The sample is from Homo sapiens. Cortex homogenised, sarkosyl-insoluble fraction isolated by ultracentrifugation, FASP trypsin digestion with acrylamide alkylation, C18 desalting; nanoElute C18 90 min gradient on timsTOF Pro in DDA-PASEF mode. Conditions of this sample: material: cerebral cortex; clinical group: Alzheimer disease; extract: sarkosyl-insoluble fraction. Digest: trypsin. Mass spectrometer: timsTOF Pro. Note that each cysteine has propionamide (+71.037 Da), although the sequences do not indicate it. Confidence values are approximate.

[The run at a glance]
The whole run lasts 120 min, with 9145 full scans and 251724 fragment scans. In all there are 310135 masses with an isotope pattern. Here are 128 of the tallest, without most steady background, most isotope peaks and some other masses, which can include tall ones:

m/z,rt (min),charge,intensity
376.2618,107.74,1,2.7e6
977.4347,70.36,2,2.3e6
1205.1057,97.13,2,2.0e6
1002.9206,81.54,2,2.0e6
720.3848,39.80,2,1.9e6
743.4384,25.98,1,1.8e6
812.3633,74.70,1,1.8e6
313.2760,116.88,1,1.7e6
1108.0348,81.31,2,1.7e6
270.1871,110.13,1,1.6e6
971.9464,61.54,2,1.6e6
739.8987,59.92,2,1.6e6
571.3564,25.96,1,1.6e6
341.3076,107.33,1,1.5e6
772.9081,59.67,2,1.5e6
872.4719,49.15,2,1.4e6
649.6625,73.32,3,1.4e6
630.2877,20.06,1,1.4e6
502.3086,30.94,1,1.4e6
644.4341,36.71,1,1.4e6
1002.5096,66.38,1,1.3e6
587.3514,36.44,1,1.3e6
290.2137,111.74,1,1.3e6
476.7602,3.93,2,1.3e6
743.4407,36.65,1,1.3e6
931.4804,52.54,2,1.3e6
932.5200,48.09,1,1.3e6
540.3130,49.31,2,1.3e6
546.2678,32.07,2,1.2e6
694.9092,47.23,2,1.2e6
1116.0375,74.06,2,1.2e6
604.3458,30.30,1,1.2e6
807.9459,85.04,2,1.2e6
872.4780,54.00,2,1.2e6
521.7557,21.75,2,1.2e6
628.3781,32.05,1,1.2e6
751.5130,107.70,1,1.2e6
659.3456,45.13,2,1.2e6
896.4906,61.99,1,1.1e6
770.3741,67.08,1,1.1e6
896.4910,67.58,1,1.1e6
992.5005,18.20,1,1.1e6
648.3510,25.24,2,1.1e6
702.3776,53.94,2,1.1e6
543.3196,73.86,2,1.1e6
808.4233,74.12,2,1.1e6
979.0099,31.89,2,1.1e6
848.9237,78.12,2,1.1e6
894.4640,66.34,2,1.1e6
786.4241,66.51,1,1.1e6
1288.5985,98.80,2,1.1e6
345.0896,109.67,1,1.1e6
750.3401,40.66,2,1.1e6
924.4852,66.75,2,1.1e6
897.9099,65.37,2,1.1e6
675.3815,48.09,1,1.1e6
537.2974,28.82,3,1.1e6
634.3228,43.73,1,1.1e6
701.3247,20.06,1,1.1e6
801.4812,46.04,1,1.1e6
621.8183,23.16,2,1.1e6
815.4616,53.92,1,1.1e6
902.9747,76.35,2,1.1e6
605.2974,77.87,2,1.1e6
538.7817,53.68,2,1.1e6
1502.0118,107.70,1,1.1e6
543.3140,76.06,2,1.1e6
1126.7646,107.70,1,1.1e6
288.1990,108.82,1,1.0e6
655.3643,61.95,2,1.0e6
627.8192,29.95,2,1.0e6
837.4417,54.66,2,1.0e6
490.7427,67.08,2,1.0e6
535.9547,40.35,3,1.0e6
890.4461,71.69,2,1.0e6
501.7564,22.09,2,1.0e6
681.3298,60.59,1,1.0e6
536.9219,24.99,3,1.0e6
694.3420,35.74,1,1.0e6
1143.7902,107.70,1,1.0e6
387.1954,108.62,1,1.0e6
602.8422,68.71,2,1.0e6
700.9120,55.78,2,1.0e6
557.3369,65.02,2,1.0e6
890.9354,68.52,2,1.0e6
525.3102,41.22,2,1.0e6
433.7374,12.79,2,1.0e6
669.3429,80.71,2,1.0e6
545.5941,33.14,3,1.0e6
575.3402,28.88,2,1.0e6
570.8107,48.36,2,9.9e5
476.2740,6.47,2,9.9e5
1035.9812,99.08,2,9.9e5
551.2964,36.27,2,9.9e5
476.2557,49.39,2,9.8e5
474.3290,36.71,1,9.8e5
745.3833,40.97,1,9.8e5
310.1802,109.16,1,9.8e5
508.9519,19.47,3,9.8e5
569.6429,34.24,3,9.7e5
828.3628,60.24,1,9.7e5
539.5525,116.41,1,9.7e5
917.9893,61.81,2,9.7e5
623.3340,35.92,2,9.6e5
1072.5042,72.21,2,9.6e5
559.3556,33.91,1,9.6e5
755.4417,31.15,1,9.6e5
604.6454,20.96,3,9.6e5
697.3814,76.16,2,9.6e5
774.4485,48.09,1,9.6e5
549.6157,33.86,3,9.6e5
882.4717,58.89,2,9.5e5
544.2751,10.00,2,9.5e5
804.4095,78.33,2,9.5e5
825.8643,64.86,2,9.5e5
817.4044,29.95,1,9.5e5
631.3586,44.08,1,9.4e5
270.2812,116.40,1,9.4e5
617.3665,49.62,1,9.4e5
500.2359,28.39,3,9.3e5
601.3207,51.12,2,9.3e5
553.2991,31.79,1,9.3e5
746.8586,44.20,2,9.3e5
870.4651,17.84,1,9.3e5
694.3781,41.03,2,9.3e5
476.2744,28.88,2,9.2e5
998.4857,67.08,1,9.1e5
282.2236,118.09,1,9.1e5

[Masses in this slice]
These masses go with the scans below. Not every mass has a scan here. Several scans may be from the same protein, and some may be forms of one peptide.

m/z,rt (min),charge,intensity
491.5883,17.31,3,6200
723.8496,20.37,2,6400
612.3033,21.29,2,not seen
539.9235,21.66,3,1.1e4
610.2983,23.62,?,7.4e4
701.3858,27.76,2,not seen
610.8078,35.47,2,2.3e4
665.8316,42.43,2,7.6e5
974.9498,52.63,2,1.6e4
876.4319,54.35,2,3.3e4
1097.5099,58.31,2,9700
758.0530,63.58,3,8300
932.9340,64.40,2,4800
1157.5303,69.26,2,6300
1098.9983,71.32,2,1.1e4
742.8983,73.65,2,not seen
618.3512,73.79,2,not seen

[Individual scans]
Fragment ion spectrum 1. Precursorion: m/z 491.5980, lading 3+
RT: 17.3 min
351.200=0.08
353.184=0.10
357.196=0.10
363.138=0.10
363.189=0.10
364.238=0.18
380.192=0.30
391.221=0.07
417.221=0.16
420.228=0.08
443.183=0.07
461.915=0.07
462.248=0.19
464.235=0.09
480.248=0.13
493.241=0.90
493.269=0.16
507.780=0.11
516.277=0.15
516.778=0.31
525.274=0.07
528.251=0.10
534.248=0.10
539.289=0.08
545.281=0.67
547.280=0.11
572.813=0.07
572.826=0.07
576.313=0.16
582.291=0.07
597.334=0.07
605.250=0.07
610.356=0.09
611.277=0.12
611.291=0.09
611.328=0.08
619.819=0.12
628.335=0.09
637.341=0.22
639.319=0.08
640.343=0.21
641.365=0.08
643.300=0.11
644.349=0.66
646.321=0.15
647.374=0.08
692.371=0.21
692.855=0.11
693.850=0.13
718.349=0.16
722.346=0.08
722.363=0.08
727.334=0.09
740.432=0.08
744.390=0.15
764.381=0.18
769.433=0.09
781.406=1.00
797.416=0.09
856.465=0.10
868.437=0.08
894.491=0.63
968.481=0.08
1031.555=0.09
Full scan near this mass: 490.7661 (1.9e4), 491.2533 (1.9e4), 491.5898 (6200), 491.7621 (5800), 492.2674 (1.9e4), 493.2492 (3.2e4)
Peptide: AQELHLHVQQNR [0.99]
Assignments: 417.221 y3+ | 545.281 y4+ | 644.349 y5+ | 781.406 y6+ | 894.491 y7+ | 1031.555 y8+ | 516.277 y8++ | 572.826 y9++ | 637.341 y10++ | 692.371 b6+ | 528.251 y4-NH3+ | 764.381 y6-NH3+ | 628.335 y10-H2O++ | 692.855 y11-NH3++ | 380.192 int(ELH)

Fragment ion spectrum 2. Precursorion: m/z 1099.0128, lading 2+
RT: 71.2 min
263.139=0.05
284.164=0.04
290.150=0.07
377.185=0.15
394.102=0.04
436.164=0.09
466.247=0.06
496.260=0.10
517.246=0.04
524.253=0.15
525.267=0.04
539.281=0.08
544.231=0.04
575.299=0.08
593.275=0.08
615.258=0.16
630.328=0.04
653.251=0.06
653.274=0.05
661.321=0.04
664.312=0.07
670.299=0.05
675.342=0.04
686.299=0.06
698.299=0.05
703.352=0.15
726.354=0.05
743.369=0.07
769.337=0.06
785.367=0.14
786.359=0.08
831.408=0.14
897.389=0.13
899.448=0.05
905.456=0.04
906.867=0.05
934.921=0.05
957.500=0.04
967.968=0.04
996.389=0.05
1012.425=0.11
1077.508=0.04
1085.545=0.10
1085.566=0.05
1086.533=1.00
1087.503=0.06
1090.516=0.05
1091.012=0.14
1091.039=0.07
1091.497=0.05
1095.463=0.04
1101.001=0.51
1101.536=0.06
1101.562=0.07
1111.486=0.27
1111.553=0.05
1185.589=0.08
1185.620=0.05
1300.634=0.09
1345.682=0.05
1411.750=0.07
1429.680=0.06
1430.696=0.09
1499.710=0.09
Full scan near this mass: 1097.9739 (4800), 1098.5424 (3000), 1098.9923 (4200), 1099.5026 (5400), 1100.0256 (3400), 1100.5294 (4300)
Peptide: VYNFCAQDVPSAQQWVDR [0.99]
Assignments: 290.150 y2+ | 575.299 y4+ | 703.352 y5+ | 831.408 y6+ | 1086.533 y9+ | 1185.589 y10+ | 1300.634 y11+ | 1499.710 y13+ | 263.139 b2+ | 377.185 b3+ | 524.253 b4+ | 698.299 b5+ | 769.337 b6+ | 897.389 b7+ | 1012.425 b8+ | 1111.486 b9+ | 496.260 a4+ | 670.299 a5+ | 1090.516 precursor-NH3++ | 436.164 int(NFC)

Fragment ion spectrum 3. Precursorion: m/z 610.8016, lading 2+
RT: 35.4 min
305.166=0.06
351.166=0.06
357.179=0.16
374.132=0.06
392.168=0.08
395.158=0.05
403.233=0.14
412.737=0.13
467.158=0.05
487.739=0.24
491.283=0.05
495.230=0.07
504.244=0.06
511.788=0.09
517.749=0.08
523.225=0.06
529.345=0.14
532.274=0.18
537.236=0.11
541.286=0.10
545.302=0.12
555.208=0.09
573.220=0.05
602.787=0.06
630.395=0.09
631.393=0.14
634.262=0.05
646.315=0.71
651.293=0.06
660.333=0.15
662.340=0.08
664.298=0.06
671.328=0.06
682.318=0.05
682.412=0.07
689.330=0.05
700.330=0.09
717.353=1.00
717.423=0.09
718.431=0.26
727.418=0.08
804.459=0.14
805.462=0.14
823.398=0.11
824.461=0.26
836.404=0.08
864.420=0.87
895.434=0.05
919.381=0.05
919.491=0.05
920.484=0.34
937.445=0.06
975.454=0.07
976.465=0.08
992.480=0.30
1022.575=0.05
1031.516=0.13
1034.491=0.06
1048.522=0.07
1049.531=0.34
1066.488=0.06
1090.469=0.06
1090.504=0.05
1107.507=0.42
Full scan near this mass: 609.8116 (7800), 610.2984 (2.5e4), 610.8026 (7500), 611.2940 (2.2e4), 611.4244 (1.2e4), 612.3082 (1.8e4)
Peptide: IDQFANEVER [0.99]
Assignments: 403.233 y3+ | 532.274 y4+ | 646.315 y5+ | 717.353 y6+ | 864.420 y7+ | 992.480 y8+ | 1107.507 y9+ | 357.179 b3+ | 504.244 b4+ | 689.330 b6+ | 700.330 y6-NH3+ | 975.454 y8-NH3+ | 487.739 y8-H2O++ | 1090.469 y9-NH3+

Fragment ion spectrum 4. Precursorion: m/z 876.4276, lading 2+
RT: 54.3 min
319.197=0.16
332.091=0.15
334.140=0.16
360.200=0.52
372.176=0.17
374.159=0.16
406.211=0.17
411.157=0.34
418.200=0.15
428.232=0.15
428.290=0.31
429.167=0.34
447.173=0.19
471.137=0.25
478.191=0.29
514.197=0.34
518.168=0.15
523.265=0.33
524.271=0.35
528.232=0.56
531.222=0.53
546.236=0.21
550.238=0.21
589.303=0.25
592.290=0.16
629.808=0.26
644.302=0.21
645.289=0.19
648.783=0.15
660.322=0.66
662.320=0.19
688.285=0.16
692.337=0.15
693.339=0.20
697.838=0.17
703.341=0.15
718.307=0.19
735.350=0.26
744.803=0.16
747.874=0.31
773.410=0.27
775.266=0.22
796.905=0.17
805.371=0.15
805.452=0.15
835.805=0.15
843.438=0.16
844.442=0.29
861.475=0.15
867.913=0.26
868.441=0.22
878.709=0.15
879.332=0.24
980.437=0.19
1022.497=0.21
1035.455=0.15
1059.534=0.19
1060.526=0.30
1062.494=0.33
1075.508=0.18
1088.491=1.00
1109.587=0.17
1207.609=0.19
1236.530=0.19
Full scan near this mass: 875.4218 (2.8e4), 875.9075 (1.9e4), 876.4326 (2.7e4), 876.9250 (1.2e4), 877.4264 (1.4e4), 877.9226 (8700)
Peptide: EESTVFSQAIHYANR [0.99]
Assignments: 360.200 y3+ | 523.265 y4+ | 660.322 y5+ | 773.410 y6+ | 844.442 y7+ | 1059.534 y9+ | 447.173 b4+ | 546.236 b5+ | 429.167 b4-H2O+ | 528.232 b5-H2O+ | 1075.508 b10-NH3+ | 867.913 precursor-NH3++

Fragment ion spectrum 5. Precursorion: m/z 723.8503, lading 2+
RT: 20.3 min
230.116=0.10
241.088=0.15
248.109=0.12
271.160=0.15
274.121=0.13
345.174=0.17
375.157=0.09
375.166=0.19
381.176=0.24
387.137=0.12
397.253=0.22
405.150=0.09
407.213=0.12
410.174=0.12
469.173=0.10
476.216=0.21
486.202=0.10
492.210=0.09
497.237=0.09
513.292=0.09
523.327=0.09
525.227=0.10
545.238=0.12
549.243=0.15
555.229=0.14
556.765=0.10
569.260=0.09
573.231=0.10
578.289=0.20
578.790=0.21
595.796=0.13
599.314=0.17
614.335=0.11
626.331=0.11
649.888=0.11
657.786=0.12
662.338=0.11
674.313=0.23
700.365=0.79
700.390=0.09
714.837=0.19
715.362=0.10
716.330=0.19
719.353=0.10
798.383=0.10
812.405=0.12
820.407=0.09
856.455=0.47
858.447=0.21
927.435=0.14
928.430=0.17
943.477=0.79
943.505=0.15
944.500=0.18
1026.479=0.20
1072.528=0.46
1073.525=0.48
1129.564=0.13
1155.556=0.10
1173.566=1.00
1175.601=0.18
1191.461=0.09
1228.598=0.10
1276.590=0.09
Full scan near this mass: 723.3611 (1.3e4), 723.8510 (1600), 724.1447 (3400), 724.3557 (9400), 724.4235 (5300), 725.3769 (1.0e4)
Peptide: VCTESGVTSDHLK [0.99]
Assignments: 397.253 y3+ | 599.314 y5+ | 700.365 y6+ | 856.455 y8+ | 943.477 y9+ | 1072.528 y10+ | 1173.566 y11+ | 674.313 y12++ | 274.121 b2+ | 375.166 b3+ | 1155.556 y11-H2O+ | 578.289 y11-H2O++ | 486.202 b4-H2O+ | 573.231 b5-H2O+ | 714.837 precursor-H2O++ | 345.174 int(SGVT) | 578.790 y11-H2O++ isotope | 1073.525 y10+ isotope

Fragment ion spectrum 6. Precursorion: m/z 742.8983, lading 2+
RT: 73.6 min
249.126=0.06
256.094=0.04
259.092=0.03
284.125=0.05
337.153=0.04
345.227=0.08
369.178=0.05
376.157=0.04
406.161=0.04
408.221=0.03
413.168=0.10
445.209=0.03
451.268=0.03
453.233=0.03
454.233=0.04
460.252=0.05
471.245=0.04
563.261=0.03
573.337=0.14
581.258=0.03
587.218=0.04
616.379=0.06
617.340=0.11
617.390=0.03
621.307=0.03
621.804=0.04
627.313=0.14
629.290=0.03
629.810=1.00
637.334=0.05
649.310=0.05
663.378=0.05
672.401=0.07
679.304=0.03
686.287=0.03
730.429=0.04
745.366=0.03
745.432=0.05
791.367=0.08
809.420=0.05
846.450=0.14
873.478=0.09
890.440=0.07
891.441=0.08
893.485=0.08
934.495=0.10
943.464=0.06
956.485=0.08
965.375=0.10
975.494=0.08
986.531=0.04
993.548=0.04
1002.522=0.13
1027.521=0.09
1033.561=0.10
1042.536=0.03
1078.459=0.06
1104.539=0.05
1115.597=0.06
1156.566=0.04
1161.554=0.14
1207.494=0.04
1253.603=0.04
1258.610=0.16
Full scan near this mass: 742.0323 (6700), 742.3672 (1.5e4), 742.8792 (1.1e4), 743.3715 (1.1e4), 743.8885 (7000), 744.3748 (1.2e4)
Peptide: LLPGEECVLDGLR [0.99]
Assignments: 345.227 y3+ | 460.252 y4+ | 573.337 y5+ | 672.401 y6+ | 846.450 y7+ | 975.494 y8+ | 1104.539 y9+ | 1161.554 y10+ | 1258.610 y11+ | 629.810 y11++ | 284.125 int(PGE) | 413.168 int(PGEE)

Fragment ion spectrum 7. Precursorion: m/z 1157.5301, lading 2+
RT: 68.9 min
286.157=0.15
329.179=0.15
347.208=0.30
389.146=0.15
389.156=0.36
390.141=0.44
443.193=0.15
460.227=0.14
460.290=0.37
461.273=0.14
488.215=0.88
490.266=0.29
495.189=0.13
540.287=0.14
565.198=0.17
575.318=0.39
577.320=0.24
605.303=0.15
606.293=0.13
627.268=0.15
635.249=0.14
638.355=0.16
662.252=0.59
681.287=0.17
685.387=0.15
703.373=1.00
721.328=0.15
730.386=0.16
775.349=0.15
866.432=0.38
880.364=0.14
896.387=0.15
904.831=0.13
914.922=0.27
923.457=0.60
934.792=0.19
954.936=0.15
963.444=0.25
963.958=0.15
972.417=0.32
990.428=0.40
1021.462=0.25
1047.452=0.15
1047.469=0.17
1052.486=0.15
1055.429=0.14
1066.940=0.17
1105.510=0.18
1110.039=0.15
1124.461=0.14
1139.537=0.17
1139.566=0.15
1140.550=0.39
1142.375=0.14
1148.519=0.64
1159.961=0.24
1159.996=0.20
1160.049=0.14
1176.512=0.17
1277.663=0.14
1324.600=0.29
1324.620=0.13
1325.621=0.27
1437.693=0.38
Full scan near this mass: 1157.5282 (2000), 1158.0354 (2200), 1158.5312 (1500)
Peptide: SWDVCSQLGQSEGYQDLATR [0.99]
Assignments: 347.208 y3+ | 460.290 y4+ | 575.318 y5+ | 703.373 y6+ | 866.432 y7+ | 923.457 y8+ | 1052.486 y9+ | 1139.537 y10+ | 1324.620 y12+ | 1437.693 y13+ | 963.444 y17++ | 389.146 b3+ | 488.215 b4+ | 662.252 b5+ | 990.428 b8+ | 1047.452 b9+ | 954.936 y17-NH3++ | 1105.510 y19-NH3++ | 972.417 b8-H2O+ | 1148.519 precursor-H2O++ | 390.141 int(CSQ)

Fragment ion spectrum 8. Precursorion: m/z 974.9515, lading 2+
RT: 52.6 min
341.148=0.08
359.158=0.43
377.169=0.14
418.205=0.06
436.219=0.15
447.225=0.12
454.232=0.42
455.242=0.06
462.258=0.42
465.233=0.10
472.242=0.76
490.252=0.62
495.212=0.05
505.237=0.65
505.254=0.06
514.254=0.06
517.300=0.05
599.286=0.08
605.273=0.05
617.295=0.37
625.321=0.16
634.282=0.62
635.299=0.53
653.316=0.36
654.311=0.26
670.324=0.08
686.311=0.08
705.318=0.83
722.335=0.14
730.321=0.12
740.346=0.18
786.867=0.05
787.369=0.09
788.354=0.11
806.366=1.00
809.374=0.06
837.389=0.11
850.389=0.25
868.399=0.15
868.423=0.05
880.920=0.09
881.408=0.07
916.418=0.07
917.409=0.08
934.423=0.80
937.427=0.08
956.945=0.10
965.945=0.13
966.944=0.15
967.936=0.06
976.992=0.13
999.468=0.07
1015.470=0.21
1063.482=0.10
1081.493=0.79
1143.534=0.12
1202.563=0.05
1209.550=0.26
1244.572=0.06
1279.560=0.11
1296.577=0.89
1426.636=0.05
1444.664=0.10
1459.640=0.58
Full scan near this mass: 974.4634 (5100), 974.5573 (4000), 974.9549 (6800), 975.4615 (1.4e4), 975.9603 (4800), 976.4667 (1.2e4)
Peptide: STSTLYSQFQTAESENR [0.99]
Assignments: 418.205 y3+ | 505.237 y4+ | 634.282 y5+ | 705.318 y6+ | 806.366 y7+ | 934.423 y8+ | 1081.493 y9+ | 1209.550 y10+ | 605.273 y10++ | 1296.577 y11+ | 1459.640 y12+ | 730.321 y12++ | 786.867 y13++ | 837.389 y14++ | 880.920 y15++ | 377.169 b4+ | 490.252 b5+ | 653.316 b6+ | 740.346 b7+ | 868.399 b8+ | 1015.470 b9+ | 1143.534 b10+ | 1244.572 b11+ | 1444.664 b13+ | 788.354 y7-H2O+ | 916.418 y8-H2O+ | 917.409 y8-NH3+ | 1063.482 y9-H2O+ | 1279.560 y11-NH3+ | 359.158 b4-H2O+ | 472.242 b5-H2O+ | 635.299 b6-H2O+ | 722.335 b7-H2O+ | 850.389 b8-H2O+ | 1426.636 b13-H2O+ | 462.258 a5+ | 625.321 a6+ | 965.945 precursor-H2O++ | 465.233 int(STLY) | 787.369 y13++ isotope

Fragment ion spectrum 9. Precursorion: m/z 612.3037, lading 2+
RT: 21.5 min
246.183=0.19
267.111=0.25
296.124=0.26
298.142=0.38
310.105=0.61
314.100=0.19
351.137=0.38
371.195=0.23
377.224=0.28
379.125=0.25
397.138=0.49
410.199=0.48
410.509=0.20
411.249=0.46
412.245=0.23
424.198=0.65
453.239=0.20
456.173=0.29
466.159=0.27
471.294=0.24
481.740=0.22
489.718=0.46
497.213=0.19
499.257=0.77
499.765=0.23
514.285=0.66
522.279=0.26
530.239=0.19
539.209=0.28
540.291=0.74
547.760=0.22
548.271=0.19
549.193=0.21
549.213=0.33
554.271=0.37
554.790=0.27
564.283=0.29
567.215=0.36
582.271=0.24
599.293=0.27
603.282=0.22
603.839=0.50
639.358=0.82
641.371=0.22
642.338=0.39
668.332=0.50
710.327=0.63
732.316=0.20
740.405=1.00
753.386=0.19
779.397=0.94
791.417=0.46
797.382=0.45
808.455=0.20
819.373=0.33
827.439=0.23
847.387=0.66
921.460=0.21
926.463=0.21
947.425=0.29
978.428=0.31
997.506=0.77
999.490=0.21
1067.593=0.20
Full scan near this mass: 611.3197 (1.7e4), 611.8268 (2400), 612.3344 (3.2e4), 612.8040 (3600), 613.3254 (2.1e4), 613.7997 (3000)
Peptide: PEAFHQHMVK [0.99]
Assignments: 246.183 y2+ | 377.224 y3+ | 514.285 y4+ | 642.338 y5+ | 779.397 y6+ | 926.463 y7+ | 997.506 y8+ | 499.257 y8++ | 298.142 b3+ | 582.271 b5+ | 710.327 b6+ | 847.387 b7+ | 424.198 b7++ | 978.428 b8+ | 489.718 b8++ | 530.239 b9-H2O++ | 554.271 a5+

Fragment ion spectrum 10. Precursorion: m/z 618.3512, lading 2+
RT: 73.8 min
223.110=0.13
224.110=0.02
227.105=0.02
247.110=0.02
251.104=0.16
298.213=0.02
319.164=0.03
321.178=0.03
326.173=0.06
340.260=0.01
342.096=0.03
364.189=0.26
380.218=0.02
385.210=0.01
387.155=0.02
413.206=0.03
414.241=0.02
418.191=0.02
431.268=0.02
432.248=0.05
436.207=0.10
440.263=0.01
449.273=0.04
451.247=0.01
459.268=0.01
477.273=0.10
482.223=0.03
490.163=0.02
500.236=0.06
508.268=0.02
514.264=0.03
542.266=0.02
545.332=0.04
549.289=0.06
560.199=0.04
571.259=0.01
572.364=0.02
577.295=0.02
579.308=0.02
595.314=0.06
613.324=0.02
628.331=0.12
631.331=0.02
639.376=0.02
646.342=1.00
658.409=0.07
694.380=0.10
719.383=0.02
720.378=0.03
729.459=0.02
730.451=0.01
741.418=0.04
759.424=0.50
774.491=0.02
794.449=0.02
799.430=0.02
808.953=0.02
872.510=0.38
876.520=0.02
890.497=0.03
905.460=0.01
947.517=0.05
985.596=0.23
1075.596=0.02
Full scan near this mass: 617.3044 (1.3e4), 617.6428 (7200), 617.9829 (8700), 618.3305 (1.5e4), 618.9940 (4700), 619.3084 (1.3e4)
Peptide: SYLLLPLDSSK [0.99]
Assignments: 321.178 y3+ | 436.207 y4+ | 549.289 y5+ | 646.342 y6+ | 759.424 y7+ | 380.218 y7++ | 872.510 y8+ | 985.596 y9+ | 251.104 b2+ | 364.189 b3+ | 477.273 b4+ | 418.191 y4-H2O+ | 628.331 y6-H2O+ | 741.418 y7-H2O+ | 223.110 a2+ | 326.173 int(PLD) | 340.260 int(LLL) | 413.206 int(PLDS) | 500.236 int(PLDSS)

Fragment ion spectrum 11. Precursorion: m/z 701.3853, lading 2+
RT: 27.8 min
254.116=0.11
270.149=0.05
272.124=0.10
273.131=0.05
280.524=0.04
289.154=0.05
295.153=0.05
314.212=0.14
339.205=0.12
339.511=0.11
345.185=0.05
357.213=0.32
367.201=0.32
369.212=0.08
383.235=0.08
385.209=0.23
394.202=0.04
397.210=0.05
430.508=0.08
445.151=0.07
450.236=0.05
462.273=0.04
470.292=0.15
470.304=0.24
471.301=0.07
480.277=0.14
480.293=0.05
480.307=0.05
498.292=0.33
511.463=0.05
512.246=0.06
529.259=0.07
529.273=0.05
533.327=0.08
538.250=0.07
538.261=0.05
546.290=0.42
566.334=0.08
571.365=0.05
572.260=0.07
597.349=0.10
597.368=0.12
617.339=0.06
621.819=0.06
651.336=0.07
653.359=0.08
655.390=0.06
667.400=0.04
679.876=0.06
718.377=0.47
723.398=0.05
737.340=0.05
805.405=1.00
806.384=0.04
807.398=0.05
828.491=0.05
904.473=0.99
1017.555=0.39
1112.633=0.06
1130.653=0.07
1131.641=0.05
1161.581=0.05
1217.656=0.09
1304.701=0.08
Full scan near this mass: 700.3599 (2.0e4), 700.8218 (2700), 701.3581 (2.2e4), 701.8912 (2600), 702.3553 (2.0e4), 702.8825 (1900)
Peptide: PSSLLVSTAPHHR [0.99]
Assignments: 546.290 y4+ | 718.377 y6+ | 805.405 y7+ | 904.473 y8+ | 1017.555 y9+ | 1130.653 y10+ | 1217.656 y11+ | 1304.701 y12+ | 272.124 b3+ | 385.209 b4+ | 498.292 b5+ | 597.368 b6+ | 295.153 y2-NH3+ | 529.259 y4-NH3+ | 394.202 y7-H2O++ | 1112.633 y10-H2O+ | 254.116 b3-H2O+ | 367.201 b4-H2O+ | 480.277 b5-H2O+ | 357.213 a4+

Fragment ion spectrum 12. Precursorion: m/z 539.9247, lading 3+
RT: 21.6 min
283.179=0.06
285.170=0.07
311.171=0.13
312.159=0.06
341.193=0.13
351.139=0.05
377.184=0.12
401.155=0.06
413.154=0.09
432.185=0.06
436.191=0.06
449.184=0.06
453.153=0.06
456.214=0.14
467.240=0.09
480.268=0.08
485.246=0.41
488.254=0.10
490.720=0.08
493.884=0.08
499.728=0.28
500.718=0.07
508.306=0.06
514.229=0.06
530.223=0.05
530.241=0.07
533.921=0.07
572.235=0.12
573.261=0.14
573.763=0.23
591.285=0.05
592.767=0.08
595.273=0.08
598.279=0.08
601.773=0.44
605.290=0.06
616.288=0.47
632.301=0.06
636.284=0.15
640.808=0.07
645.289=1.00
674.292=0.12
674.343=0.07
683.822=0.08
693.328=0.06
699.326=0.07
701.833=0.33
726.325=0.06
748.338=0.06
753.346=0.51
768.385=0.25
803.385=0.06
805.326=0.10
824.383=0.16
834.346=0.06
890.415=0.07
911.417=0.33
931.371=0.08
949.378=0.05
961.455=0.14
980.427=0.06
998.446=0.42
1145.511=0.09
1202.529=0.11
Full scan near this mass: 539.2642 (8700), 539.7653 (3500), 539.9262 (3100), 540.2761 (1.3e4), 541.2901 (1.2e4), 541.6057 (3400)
Peptide: NTLSGFSSAHMGSHGK [0.99]
Assignments: 341.193 y3+ | 485.246 y5+ | 616.288 y6+ | 753.346 y7+ | 824.383 y8+ | 911.417 y9+ | 456.214 y9++ | 998.446 y10+ | 499.728 y10++ | 1145.511 y11+ | 573.261 y11++ | 1202.529 y12+ | 601.773 y12++ | 645.289 y13++ | 701.833 y14++ | 467.240 y5-H2O+ | 598.279 y6-H2O+ | 490.720 y10-H2O++ | 592.767 y12-H2O++ | 636.284 y13-H2O++ | 311.171 b3-H2O+ | 312.159 b3-NH3+ | 533.921 precursor-H2O+++

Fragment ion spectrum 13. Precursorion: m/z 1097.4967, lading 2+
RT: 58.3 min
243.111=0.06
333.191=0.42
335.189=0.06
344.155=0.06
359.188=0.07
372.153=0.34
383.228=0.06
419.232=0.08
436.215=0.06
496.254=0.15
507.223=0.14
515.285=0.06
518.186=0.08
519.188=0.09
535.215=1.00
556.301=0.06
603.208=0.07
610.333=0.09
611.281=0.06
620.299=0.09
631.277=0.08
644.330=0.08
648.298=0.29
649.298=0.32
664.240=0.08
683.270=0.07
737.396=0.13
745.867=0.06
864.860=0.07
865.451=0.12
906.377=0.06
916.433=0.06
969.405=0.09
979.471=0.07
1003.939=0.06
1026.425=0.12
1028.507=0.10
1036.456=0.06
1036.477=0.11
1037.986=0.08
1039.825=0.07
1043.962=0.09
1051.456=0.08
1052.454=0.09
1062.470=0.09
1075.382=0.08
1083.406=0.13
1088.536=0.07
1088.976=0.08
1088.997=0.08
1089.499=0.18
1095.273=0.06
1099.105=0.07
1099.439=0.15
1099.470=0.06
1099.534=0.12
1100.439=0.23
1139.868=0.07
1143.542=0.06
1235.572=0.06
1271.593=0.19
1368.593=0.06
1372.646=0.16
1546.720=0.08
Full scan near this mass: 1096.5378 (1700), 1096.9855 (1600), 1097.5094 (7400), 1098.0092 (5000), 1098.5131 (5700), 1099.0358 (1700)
Peptide: NQEYICTQDYQQLYGTR [0.99]
Assignments: 333.191 y3+ | 496.254 y4+ | 737.396 y6+ | 865.451 y7+ | 1028.507 y8+ | 1143.542 y9+ | 1271.593 y10+ | 1372.646 y11+ | 1546.720 y12+ | 243.111 b2+ | 372.153 b3+ | 535.215 b4+ | 648.298 b5+ | 1051.456 b8+ | 518.186 b4-NH3+ | 631.277 b5-NH3+ | 906.377 b7-NH3+ | 344.155 a3+ | 507.223 a4+ | 1088.976 precursor-NH3++ | 519.188 int(CTQD) | 1052.454 b8+ isotope

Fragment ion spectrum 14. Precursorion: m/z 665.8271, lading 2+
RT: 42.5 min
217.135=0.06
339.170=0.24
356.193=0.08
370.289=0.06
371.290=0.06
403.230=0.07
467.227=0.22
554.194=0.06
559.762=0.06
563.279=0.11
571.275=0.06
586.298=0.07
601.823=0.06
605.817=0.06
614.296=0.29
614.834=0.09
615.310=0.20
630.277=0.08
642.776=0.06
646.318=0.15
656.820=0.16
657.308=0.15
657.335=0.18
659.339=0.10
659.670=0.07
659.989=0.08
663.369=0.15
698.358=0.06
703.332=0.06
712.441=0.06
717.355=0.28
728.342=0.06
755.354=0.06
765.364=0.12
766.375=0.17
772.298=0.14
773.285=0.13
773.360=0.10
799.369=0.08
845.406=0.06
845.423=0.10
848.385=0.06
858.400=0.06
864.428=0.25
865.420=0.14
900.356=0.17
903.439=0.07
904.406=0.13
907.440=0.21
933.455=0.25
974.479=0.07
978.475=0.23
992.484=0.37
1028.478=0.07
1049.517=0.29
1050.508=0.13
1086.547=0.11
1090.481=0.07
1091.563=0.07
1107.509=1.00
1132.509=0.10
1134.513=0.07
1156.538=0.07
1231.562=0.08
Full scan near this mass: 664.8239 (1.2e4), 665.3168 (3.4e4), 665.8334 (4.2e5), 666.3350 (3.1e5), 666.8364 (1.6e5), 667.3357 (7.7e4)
Peptide: none found

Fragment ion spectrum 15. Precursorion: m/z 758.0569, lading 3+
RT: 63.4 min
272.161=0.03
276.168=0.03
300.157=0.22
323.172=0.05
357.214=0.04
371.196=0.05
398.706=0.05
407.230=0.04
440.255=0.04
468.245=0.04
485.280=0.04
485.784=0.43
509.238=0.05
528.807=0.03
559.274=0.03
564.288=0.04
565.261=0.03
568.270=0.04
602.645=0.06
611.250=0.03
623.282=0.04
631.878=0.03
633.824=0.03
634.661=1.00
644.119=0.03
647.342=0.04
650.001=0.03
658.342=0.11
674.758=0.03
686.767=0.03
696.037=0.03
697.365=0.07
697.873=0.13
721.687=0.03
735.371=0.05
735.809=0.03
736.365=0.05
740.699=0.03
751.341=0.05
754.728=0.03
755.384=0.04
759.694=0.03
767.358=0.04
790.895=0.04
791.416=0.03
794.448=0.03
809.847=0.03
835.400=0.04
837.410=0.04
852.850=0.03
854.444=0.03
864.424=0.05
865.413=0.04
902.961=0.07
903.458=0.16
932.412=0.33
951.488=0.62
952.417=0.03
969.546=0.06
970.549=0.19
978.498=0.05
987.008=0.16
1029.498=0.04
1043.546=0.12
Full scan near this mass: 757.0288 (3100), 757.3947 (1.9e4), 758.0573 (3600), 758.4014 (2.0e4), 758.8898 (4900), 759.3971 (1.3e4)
Peptide: DALAPPQAN[Deamidated]GGPPDPGFLRPQR [0.85]
Assignments: 970.549 y8+ | 485.784 y8++ | 697.365 y13++ | 854.444 y16++ | 902.961 y17++ | 951.488 y18++ | 987.008 y19++ | 658.342 y19+++ | 1043.546 y20++ | 696.037 y20+++ | 300.157 b3+ | 371.196 b4+ | 468.245 b5+ | 978.498 y19-NH3++ | 272.161 a3+ | 440.255 a5+ | 323.172 int(PPQ) | 509.238 int(PPQAN[Deamidated])

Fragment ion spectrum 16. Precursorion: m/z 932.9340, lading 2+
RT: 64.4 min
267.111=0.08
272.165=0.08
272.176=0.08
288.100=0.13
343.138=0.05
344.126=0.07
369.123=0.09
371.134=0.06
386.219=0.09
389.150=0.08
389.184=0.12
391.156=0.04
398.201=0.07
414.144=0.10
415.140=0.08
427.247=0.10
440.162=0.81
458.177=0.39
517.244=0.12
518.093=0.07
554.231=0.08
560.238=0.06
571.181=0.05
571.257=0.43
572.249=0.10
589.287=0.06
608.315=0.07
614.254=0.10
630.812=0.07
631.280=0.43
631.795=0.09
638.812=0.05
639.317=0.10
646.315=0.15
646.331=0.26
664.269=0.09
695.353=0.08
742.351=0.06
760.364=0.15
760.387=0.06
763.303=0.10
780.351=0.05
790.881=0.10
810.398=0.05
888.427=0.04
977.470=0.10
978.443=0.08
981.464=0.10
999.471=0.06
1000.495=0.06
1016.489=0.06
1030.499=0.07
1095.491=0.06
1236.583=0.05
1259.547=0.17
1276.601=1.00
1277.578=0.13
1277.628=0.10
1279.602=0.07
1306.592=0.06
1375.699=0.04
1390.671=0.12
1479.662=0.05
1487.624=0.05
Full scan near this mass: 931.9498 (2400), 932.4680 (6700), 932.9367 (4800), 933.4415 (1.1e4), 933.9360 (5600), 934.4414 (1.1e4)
Peptide: [Acetyl]-MNTSIPYQQNPYNPR [0.99]
Assignments: 272.176 y2+ | 386.219 y3+ | 646.331 y5+ | 760.364 y6+ | 888.427 y7+ | 1016.489 y8+ | 1276.601 y10+ | 638.812 y10++ | 695.353 y11++ | 288.100 b2+ | 389.150 b3+ | 1479.662 b12+ | 999.471 y8-NH3+ | 371.134 b3-H2O+ | 458.177 b4-H2O+ | 571.257 b5-H2O+ | 572.249 b5-NH3+ | 389.184 int(PYQ) | 517.244 int(PYQQ)

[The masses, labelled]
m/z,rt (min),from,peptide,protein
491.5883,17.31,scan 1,AQELHLHVQQNR,SBF1
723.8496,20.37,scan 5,VCTESGVTSDHLK,SBF1
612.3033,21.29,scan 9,PEAFHQHMVK,NBAS
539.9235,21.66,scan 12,NTLSGFSSAHMGSHGK,SBF1
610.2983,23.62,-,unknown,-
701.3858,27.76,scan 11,PSSLLVSTAPHHR,SBF1
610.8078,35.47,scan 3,IDQFANEVER,BDH2
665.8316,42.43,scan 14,unknown,-
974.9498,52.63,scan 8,STSTLYSQFQTAESENR,SBF1
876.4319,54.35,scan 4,EESTVFSQAIHYANR,SBF1
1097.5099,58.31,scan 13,NQEYICTQDYQQLYGTR,ABLIM3
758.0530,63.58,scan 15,DALAPPQAN[Deamidated]GGPPDPGFLRPQR,SBF1
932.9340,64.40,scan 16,[Acetyl]-MNTSIPYQQNPYNPR,ABLIM3
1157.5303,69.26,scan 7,SWDVCSQLGQSEGYQDLATR,NBAS
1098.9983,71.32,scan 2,VYNFCAQDVPSAQQWVDR,SBF1
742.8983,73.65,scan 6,LLPGEECVLDGLR,SBF1
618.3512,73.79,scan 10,SYLLLPLDSSK,SBF1

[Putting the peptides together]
- Scans 1, 2, 4, 5, 6, 8, 10, 11, 12 and 15: 10 peptides of Myotubularin-related protein 5 (SBF1, O95248). These scans cover residues 603-614, 750-764, 766-776, 838-850, 890-902, 1263-1278, 1303-1324, 1695-1707, 1747-1763 and 1843-1860 of its 1868 residues.
- Scans 7 and 9: 2 peptides of NBAS subunit of NRZ tethering complex (NBAS, A2RRP1). These scans cover residues 1315-1334 and 1736-1745 of its 2371 residues.
- Scans 13 and 16: 2 peptides of Actin-binding LIM protein 3 (ABLIM3, O94929). These scans cover residues 1-15 and 65-81 of its 683 residues.